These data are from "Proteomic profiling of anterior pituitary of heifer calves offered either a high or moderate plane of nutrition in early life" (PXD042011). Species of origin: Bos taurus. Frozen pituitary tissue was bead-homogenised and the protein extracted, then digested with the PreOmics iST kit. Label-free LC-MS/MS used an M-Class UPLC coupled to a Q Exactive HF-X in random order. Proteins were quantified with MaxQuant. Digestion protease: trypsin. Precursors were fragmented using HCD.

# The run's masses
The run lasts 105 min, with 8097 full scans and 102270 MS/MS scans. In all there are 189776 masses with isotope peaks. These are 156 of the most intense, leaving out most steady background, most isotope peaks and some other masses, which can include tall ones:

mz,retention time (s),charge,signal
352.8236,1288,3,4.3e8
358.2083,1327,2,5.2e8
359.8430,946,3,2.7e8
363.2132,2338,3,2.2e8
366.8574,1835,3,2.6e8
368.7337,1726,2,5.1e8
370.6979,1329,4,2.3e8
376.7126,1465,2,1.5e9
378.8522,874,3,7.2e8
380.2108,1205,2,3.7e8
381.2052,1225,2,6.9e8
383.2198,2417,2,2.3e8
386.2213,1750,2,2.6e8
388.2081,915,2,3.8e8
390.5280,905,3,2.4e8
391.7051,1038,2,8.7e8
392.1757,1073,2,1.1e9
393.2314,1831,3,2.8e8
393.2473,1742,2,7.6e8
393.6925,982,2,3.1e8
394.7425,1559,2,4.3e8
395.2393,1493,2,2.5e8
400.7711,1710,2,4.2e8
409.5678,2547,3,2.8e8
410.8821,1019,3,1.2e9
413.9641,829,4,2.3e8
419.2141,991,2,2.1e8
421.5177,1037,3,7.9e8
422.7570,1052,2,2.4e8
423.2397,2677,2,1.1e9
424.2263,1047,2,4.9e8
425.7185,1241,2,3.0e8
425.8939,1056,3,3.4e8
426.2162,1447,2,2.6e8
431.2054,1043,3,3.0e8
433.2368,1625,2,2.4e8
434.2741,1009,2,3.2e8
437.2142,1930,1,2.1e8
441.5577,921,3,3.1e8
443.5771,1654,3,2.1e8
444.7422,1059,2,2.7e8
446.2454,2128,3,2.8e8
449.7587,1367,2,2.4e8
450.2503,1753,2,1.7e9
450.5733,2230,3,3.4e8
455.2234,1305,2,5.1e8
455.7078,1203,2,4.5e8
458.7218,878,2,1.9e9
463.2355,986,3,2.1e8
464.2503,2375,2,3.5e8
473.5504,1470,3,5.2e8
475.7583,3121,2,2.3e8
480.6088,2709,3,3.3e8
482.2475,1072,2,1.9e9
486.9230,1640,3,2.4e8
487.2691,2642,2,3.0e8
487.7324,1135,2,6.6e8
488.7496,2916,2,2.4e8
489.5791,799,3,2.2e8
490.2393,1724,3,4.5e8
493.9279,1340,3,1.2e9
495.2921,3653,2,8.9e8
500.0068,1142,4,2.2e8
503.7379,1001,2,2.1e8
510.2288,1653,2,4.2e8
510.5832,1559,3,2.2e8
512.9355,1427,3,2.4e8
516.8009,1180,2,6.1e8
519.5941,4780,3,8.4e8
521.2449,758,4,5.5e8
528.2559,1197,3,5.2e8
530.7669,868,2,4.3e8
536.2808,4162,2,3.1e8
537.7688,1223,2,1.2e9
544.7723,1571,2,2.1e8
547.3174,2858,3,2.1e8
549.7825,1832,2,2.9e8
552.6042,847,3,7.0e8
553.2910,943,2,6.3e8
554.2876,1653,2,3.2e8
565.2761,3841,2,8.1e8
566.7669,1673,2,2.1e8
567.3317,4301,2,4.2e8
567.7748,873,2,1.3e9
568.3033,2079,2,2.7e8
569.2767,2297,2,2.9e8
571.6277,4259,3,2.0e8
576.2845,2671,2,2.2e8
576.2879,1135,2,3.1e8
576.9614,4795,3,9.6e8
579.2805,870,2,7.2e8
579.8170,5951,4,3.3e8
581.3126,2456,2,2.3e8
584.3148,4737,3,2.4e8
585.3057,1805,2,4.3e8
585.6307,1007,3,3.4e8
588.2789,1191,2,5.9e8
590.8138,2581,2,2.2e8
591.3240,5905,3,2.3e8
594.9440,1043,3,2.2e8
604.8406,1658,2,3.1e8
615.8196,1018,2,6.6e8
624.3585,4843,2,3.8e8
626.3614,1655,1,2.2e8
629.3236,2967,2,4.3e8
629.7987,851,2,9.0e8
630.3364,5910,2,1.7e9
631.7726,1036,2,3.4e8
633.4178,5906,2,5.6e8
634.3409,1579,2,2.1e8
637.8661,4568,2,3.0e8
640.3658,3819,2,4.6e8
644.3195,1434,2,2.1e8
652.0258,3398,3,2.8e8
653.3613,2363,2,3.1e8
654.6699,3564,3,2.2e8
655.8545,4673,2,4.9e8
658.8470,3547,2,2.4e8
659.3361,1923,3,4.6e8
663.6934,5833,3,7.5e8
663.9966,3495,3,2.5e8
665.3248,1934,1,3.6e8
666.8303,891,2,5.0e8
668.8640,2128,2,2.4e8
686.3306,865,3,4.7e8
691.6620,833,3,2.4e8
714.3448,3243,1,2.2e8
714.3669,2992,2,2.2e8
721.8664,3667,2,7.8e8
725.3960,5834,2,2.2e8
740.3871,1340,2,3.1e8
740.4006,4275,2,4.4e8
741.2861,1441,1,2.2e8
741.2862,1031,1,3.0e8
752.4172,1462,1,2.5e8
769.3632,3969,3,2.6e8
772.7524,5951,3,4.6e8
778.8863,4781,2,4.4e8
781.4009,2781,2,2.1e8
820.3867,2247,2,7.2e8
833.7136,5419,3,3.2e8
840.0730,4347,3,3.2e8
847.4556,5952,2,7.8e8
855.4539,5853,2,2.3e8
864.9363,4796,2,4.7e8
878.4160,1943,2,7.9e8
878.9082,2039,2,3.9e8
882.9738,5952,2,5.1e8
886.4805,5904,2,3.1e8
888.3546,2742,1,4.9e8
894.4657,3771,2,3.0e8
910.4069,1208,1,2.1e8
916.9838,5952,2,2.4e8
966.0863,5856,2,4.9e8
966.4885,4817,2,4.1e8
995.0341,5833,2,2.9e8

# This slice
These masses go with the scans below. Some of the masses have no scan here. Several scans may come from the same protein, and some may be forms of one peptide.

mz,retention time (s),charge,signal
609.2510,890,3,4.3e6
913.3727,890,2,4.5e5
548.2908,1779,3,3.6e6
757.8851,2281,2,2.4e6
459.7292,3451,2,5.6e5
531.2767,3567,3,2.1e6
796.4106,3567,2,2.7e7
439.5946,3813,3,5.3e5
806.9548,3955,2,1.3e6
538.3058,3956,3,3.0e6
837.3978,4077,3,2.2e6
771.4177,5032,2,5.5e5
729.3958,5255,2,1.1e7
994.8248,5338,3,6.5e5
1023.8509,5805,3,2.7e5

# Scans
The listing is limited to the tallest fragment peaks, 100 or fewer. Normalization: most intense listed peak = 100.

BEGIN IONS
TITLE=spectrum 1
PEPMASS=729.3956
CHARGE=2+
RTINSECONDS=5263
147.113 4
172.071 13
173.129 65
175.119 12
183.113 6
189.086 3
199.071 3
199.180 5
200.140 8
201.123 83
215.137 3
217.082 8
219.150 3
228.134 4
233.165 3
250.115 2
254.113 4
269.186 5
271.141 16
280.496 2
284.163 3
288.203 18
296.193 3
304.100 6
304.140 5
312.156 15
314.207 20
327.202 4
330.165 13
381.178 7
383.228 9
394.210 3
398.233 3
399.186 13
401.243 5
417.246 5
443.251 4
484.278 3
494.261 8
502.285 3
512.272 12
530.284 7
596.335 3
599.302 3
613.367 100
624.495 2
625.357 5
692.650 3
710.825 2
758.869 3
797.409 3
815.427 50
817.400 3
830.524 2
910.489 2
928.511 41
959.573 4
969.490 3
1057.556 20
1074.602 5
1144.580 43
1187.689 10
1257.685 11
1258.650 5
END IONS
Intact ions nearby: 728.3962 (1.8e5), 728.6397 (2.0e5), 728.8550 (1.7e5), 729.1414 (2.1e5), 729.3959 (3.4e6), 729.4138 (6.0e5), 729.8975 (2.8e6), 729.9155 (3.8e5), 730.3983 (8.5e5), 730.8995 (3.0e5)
Fragment ions: 175.119 y1 | 288.203 y2 | 417.246 y3 | 613.367 y5 | 815.427 y7 | 928.511 y8 | 1057.556 y9 | 1144.580 y10 | 201.123 b2 | 314.207 b3 | 401.243 b4 | 530.284 b5 | 596.335 y5-NH3 | 797.409 y7-H2O | 183.113 b2-H2O | 296.193 b3-H2O | 383.228 b4-H2O | 512.272 b5-H2O | 625.357 b6-H2O | 173.129 a2 | 502.285 a5 | 189.086 SE-CO internal | 199.071 SE-H2O internal | 217.082 SE internal | 312.156 DPV internal | 330.165 LSE internal | 399.186 SDPV internal | 443.251 LLSE internal
Assignment: SLLSELSDPVELR [0.99]

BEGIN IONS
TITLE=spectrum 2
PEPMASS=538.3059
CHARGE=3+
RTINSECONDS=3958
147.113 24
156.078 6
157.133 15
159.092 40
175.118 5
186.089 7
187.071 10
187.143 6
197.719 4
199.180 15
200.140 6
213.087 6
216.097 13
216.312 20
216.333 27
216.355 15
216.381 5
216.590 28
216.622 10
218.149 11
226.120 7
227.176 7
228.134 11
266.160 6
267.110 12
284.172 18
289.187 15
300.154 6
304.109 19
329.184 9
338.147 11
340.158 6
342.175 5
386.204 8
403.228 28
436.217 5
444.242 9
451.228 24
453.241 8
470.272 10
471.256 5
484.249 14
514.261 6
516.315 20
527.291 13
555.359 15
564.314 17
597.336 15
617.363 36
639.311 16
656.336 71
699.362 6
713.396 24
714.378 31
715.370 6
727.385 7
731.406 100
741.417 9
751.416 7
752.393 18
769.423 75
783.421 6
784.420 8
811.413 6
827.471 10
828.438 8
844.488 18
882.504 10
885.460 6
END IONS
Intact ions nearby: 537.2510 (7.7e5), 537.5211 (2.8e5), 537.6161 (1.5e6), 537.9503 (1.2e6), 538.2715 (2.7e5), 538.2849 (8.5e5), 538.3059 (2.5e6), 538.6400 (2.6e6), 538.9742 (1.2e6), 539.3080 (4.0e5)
Fragment ions: 147.113 y1 | 218.149 y2 | 289.187 y3 | 403.228 y4 | 516.315 y5 | 617.363 y6 | 731.406 y7 | 844.488 y8 | 470.272 b4 | 527.291 b5 | 656.336 b6 | 769.423 b7 | 882.504 b8 | 200.140 y2-H2O | 386.204 y4-NH3 | 713.396 y7-H2O | 714.378 y7-NH3 | 827.471 y8-NH3 | 226.120 b2-NH3 | 340.158 b3-NH3 | 453.241 b4-NH3 | 639.311 b6-NH3 | 751.416 b7-H2O | 752.393 b7-NH3 | 597.336 b11-NH3²⁺ | 186.089 NA internal | 187.071 GE internal | 199.180 LI-CO internal | 216.097 NT internal | 227.176 LI internal | 228.134 NL internal | 300.154 LGE internal | 329.184 INT internal | 342.175 NNL internal
Assignment: KNNLGELINTLNAAK [0.99]

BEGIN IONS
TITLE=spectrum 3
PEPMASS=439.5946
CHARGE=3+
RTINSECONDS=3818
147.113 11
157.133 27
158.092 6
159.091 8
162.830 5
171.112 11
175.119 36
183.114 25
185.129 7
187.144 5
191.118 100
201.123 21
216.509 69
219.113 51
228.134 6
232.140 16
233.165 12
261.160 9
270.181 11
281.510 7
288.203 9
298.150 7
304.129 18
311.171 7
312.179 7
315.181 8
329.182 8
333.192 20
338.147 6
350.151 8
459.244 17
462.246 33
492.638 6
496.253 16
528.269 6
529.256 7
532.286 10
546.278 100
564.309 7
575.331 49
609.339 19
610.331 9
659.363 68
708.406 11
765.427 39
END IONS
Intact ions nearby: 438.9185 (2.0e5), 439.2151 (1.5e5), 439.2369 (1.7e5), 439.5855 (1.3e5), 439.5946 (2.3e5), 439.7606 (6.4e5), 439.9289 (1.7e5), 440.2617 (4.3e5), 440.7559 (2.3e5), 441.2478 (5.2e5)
Fragment ions: -
Assignment: not identified
A peptide near this m/z would explain some peaks: LGVLYWK (2+, m/z 439.76): 147.113 y1 | 171.112 b2 | 270.181 b3 | 333.192 y2 | 496.253 y3 | 609.339 y4 | 708.406 y5 | 765.427 y6

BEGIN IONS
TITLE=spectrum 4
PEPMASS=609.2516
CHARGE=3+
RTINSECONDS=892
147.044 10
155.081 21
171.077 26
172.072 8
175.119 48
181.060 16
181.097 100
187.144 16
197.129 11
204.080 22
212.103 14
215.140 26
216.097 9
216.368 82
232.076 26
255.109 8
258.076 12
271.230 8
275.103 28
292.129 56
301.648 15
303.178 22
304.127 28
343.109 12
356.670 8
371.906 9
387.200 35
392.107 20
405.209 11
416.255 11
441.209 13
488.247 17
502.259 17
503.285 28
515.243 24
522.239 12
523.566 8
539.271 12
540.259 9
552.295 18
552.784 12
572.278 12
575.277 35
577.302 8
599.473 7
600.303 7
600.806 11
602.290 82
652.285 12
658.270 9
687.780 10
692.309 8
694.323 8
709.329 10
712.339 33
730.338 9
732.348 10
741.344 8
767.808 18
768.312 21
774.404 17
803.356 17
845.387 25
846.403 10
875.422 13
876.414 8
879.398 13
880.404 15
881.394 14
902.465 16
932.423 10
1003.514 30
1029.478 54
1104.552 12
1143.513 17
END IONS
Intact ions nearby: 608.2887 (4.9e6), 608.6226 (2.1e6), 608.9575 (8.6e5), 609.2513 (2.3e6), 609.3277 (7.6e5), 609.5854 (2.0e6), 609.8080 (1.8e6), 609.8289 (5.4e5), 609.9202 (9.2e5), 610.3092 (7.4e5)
Fragment ions: 175.119 y1 | 387.200 y3 | 488.247 y4 | 575.277 y5 | 712.339 y6 | 356.670 y6²⁺ | 932.423 y8 | 1029.478 y9 | 515.243 y9²⁺ | 1143.513 y10 | 652.285 y11²⁺ | 767.808 y13²⁺ | 292.129 b2 | 694.323 y6-H2O | 275.103 b2-NH3 | 392.107 C[+57.0215]AC[+57.0215] internal | 768.312 y13²⁺ isotope
Assignment: YQC[+57.0215]AC[+57.0215]NPGYHSTPDR [0.99]

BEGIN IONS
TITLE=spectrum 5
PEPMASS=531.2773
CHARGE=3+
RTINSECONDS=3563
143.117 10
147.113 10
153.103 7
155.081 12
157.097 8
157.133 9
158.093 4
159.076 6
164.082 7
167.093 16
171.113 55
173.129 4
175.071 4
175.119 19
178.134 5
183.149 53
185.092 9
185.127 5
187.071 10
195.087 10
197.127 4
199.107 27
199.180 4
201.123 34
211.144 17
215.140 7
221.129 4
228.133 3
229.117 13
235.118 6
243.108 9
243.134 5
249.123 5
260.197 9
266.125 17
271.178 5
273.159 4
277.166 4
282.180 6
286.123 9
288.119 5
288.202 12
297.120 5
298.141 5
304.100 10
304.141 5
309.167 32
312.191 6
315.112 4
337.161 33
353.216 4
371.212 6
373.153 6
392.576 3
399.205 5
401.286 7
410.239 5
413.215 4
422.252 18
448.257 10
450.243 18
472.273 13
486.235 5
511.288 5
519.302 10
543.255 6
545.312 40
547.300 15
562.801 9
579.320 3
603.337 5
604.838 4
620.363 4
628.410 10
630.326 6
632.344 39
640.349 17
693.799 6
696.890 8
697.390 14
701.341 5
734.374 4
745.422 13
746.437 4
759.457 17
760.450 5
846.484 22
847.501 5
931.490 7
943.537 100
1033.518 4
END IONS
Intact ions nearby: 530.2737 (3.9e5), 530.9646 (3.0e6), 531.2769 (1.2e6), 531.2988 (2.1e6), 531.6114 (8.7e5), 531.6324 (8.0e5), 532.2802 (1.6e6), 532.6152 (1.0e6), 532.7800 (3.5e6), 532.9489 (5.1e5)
Fragment ions: 147.113 y1 | 260.197 y2 | 448.257 y4 | 545.312 y5 | 273.159 y5²⁺ | 632.344 y6 | 745.422 y7 | 931.490 y9 | 171.113 b2 | 413.215 b5 | 153.103 b2-H2O | 543.255 b6-NH3 | 143.117 a2
Assignment: VANGAFTGEISPGMIK [0.99]

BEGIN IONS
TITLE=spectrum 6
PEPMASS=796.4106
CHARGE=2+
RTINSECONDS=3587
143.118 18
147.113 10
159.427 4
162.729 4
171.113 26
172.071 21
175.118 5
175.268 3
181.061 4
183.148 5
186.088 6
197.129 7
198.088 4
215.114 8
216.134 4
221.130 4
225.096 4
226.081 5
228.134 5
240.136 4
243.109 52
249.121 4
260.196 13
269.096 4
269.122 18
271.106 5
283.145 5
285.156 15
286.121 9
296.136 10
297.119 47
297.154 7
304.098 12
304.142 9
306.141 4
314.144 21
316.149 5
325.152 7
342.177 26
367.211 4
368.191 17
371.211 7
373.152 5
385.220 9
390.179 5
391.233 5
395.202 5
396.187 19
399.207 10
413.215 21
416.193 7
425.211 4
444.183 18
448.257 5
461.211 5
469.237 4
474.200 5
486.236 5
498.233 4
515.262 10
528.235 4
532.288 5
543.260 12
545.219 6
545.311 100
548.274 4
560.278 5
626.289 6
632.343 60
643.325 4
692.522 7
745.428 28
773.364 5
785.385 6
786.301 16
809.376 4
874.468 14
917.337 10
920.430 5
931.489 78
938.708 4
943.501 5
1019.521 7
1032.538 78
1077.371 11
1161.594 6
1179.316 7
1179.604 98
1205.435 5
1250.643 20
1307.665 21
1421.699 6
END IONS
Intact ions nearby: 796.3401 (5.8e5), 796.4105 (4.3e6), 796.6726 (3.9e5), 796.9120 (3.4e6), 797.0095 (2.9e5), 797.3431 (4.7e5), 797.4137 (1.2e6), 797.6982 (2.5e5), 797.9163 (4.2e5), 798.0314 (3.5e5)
Same neutral mass as scan 5, at another charge and at about the same time. Recurring here: that scan's b5, y1, y2, y4, y5, y6, y7 and y9.
Fragment ions: 147.113 y1 | 260.196 y2 | 391.233 y3 | 448.257 y4 | 545.311 y5 | 632.343 y6 | 745.428 y7 | 874.468 y8 | 931.489 y9 | 1032.538 y10 | 1179.604 y11 | 1250.643 y12 | 1307.665 y13 | 1421.699 y14 | 171.113 b2 | 285.156 b3 | 342.177 b4 | 413.215 b5 | 560.278 b6 | 1161.594 y11-H2O | 325.152 b4-NH3 | 395.202 b5-H2O | 396.187 b5-NH3 | 543.260 b6-NH3 | 643.325 b7-H2O | 143.118 a2 | 385.220 a5 | 532.288 a6 | 172.071 NG internal | 186.088 AN internal | 221.130 FT-CO internal | 243.109 ANG internal | 249.121 FT internal | 286.121 PGM internal | 314.144 ANGA internal | 373.152 SPGM internal | 390.179 NGAF internal | 399.207 PGMI internal
Assignment: VANGAFTGEISPGMIK [0.99]

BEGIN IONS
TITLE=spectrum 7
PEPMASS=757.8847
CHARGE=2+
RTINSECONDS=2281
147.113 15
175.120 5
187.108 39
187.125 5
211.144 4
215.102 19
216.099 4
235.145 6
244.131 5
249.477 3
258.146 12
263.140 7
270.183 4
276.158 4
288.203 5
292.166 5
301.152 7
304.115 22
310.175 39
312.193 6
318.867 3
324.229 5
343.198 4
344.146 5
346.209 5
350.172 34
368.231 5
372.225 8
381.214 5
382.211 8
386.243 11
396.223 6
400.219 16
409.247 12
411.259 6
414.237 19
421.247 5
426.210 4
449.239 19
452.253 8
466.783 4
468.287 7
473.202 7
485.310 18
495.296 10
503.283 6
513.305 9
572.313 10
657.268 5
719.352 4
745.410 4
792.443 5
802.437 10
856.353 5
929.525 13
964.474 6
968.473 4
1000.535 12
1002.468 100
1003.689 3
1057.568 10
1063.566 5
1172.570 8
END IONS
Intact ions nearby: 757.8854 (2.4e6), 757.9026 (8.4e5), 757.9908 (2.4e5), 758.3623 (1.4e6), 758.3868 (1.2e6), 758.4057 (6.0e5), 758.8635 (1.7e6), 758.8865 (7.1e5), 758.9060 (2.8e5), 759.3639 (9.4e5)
Fragment ions: 147.113 y1 | 346.209 y3 | 719.352 y7 | 1002.468 y10 | 270.183 b3 | 414.237 b5 | 513.305 b6 | 258.146 y2-NH3 | 400.219 y4-NH3 | 396.223 b5-H2O | 495.296 b6-H2O | 386.243 a5 | 485.310 a6 | 244.131 SGV internal
Assignment: VGLSGVPADAC[+57.0215]AAAQK [0.90]

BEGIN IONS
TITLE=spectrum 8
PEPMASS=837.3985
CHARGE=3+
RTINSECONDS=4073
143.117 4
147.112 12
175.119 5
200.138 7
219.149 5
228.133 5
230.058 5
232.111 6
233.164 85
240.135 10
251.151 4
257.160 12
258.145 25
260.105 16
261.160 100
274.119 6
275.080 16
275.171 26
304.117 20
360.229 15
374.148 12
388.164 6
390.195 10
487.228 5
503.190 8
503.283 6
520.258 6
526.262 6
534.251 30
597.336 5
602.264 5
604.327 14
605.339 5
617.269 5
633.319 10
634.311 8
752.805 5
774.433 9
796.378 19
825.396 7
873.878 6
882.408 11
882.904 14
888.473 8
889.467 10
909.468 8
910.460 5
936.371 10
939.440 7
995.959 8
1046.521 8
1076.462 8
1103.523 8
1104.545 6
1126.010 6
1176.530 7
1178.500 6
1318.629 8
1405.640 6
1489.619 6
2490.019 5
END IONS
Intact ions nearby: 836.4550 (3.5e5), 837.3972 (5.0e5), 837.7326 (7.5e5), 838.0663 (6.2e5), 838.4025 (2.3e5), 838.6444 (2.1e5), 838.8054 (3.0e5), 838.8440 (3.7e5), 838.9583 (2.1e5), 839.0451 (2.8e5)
Fragment ions: 147.112 y1 | 275.171 y2 | 390.195 y3 | 534.251 y5 | 633.319 y6 | 796.378 y7 | 909.468 y8 | 1046.521 y9 | 1318.629 y12 | 882.408 y16²⁺ | 995.959 y18²⁺ | 261.160 b2 | 360.229 b3 | 520.258 b4 | 634.311 b5 | 939.440 b16²⁺ | 257.160 y2-H2O | 258.145 y2-NH3 | 873.878 y16-NH3²⁺ | 617.269 b5-NH3 | 233.164 a2 | 200.138 NI-CO internal | 228.133 NI internal | 232.111 VC[+57.0215]-CO internal | 251.151 HI internal | 260.105 VC[+57.0215] internal | 274.119 C[+57.0215]L internal | 275.080 C[+57.0215]N internal | 374.148 VC[+57.0215]N internal | 388.164 C[+57.0215]NI internal | 503.190 C[+57.0215]NID internal | 882.904 y16²⁺ isotope
Assignment: LFVC[+57.0215]NIDGC[+57.0215]LTNGHIYVSGDQK [0.99]
Another precursor seems to contribute: KDPMDDSFLEGEEENGLTLNEK (3+, m/z 837.38): 503.283 y4 | 604.327 y5 | 774.433 y7 | 888.473 y8 | 936.371 b8 | 1178.500 b10

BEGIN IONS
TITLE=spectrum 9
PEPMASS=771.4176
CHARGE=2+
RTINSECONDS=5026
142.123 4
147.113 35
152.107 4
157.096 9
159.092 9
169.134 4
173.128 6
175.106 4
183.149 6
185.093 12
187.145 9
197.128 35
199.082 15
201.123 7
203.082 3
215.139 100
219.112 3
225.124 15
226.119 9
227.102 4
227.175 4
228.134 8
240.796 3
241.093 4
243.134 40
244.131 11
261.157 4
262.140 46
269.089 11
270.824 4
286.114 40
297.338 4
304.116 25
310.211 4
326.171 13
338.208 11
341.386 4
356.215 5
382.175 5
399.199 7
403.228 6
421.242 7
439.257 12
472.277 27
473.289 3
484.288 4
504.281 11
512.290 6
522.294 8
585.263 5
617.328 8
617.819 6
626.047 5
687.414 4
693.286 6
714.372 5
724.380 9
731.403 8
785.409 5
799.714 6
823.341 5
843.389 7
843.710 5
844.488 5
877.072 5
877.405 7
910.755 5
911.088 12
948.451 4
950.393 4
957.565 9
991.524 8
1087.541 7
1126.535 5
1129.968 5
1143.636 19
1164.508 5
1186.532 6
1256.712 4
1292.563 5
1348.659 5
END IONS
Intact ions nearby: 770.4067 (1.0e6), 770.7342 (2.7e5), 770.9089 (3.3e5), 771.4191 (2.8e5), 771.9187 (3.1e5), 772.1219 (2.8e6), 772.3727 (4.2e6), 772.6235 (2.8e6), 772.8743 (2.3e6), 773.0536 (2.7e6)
Compared with scan 2, this peptide measures about 71.08 Da lighter. Recurring here: that scan's y1, y4, y7 and y8. Moved by the same mass: scan 2's b4 to 399.199 (b3 here), b6 to 585.263 (b5 here).
Fragment ions: 147.113 y1 | 403.228 y4 | 731.403 y7 | 844.488 y8 | 957.565 y9 | 1143.636 y11 | 1256.712 y12 | 286.114 b2 | 399.199 b3 | 585.263 b5 | 201.123 y2-NH3 | 714.372 y7-NH3 | 269.089 b2-NH3 | 382.175 b3-NH3
Assignment: [+57.0215]-NNLGELINTLNAAK [0.70]

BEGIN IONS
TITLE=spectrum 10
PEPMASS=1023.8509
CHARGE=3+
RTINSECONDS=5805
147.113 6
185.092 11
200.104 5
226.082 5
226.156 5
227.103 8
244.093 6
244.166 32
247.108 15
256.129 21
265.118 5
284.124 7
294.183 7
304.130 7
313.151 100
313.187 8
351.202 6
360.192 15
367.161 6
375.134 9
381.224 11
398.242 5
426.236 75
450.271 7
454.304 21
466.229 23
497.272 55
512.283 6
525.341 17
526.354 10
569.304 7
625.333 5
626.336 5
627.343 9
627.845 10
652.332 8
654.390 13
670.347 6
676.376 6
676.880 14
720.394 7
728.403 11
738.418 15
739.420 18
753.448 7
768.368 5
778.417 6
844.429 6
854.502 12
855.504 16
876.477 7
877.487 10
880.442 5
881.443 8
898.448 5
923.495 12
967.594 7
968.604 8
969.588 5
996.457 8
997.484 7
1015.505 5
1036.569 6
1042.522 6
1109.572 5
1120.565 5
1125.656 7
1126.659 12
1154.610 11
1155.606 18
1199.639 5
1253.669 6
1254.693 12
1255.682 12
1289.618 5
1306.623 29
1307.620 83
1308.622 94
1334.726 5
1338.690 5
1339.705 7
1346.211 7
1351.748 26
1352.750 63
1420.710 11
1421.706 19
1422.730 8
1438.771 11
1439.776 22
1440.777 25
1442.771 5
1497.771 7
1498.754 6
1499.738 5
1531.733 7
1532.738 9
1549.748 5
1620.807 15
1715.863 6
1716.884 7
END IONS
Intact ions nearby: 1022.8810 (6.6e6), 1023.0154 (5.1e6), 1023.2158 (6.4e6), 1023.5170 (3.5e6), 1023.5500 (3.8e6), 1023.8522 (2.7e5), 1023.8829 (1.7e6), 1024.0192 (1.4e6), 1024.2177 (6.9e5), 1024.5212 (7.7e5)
Fragment ions: 147.113 y1 | 381.224 y3 | 923.495 y9 | 1036.569 y10 | 1199.639 y11 | 375.134 b3 | 844.429 b8 | 1339.705 y25-NH3²⁺
Assignment: MENVTVLGEDVIVNDELYLN[+0.9840]GASVLPHK [0.40]

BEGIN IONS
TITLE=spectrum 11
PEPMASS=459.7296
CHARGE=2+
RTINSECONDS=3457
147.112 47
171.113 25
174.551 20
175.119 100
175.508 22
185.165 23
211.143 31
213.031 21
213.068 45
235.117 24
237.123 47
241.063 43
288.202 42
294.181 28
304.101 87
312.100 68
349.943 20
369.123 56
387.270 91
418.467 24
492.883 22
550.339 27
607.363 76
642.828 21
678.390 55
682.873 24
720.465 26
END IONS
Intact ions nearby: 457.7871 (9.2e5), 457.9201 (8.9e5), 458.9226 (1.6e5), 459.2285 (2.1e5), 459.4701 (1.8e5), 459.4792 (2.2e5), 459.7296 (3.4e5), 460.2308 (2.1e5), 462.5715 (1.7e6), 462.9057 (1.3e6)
Fragment ions: 175.119 y1 | 288.202 y2 | 387.270 y3 | 550.339 y4 | 607.363 y5 | 678.390 y6 | 241.063 b2 | 312.100 b3 | 369.123 b4 | 213.068 a2
Assignment: C[+39.9949]PAGYVLR [0.75]

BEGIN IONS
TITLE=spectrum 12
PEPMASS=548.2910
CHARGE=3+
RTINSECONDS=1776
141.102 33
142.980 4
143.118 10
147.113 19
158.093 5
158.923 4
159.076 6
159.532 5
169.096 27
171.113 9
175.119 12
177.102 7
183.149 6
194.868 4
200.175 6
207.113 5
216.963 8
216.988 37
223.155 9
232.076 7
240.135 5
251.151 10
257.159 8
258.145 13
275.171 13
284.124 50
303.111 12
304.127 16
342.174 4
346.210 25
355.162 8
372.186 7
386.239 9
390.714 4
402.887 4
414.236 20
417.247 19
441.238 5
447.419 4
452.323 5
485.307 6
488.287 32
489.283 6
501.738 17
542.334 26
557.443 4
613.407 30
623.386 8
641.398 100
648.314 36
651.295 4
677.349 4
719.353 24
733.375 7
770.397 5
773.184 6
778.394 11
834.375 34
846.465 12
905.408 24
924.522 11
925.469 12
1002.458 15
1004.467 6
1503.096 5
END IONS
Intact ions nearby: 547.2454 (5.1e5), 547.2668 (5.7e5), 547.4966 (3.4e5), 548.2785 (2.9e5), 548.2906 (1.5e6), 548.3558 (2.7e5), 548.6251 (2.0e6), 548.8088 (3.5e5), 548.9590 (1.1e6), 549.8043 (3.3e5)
Compared with scan 7, the neutral mass is about 128.10 Da heavier. The peaks in common include scan 7's y1, y3, y7 and y10. Shifted by that mass: that scan's b5 to 542.334 (b6 here), b6 to 641.398 (b7 here).
Fragment ions: 147.113 y1 | 275.171 y2 | 346.210 y3 | 417.247 y4 | 488.287 y5 | 648.314 y6 | 719.353 y7 | 834.375 y8 | 905.408 y9 | 1002.458 y10 | 501.738 y10²⁺ | 485.307 b5 | 542.334 b6 | 641.398 b7 | 924.522 b10 | 257.159 y2-H2O | 258.145 y2-NH3 | 623.386 b7-H2O | 489.283 b11-H2O²⁺ | 200.175 a2 | 613.407 a7 | 141.102 PA-CO internal | 143.118 GL-CO internal | 169.096 PA internal | 171.113 GL internal | 232.076 AC[+57.0215] internal | 284.124 PAD internal | 303.111 AC[+57.0215]A internal | 355.162 PADA internal
Assignment: KVGLSGVPADAC[+57.0215]AAAQK [0.99]

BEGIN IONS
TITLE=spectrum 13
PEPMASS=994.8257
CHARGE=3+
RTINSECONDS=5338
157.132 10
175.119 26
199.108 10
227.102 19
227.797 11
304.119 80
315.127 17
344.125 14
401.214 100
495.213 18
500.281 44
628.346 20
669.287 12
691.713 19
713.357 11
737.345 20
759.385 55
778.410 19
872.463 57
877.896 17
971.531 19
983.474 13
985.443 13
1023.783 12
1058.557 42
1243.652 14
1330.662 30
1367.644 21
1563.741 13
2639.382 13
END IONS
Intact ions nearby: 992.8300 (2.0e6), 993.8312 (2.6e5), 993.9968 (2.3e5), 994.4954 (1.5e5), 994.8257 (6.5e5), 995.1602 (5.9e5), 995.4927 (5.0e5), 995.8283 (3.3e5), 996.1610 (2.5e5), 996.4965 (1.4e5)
Fragment ions: 175.119 y1 | 401.214 y3 | 500.281 y4 | 628.346 y5 | 759.385 y6 | 872.463 y7 | 971.531 y8 | 1058.557 y9 | 1243.652 y11 | 1330.662 y12 | 778.410 b8 | 1367.644 b13 | 199.108 PE-CO internal | 227.102 PE internal | 315.127 EQG internal
Assignment: VAPPNADLEQGFQEGVSNASVIMQVPER [0.90]

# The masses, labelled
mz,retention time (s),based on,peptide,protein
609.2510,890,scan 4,YQC[+57.0215]AC[+57.0215]NPGYHSTPDR,FBN1
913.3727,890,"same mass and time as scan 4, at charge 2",YQC[+57.0215]AC[+57.0215]NPGYHSTPDR,FBN1
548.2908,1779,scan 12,KVGLSGVPADAC[+57.0215]AAAQK,CMAS
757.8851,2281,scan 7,VGLSGVPADAC[+57.0215]AAAQK,CMAS
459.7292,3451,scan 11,C[+39.9949]PAGYVLR (uncertain),"FBN1, if the peptide is right"
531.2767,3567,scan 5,VANGAFTGEISPGMIK,TPI1
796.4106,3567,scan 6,VANGAFTGEISPGMIK,TPI1
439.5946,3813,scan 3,not assigned,-
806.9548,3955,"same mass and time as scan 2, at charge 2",KNNLGELINTLNAAK,TPI1
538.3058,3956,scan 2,KNNLGELINTLNAAK,TPI1
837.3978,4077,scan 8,LFVC[+57.0215]NIDGC[+57.0215]LTNGHIYVSGDQK,CMAS
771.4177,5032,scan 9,[+57.0215]-NNLGELINTLNAAK (uncertain),"TPI1, if the peptide is right"
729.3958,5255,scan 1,SLLSELSDPVELR,A1BG
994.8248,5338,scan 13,VAPPNADLEQGFQEGVSNASVIMQVPER,MFF
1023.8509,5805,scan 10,MENVTVLGEDVIVNDELYLN[+0.9840]GASVLPHK (only a guess),"GMPPB, if the peptide is right"

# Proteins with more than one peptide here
- Scans 2, 5 and 6: 2 peptides of Triosephosphate isomerase (TPI1, Q5E956). These scans cover residues 19-33 and 70-85 of its 249 residues. Scan 9 may belong here too.
- Scans 7, 8 and 12: 3 peptides of N-acylneuraminate cytidylyltransferase (CMAS, Q3SZM5). These scans cover residues 277-298 and 383-399 of its 434 residues.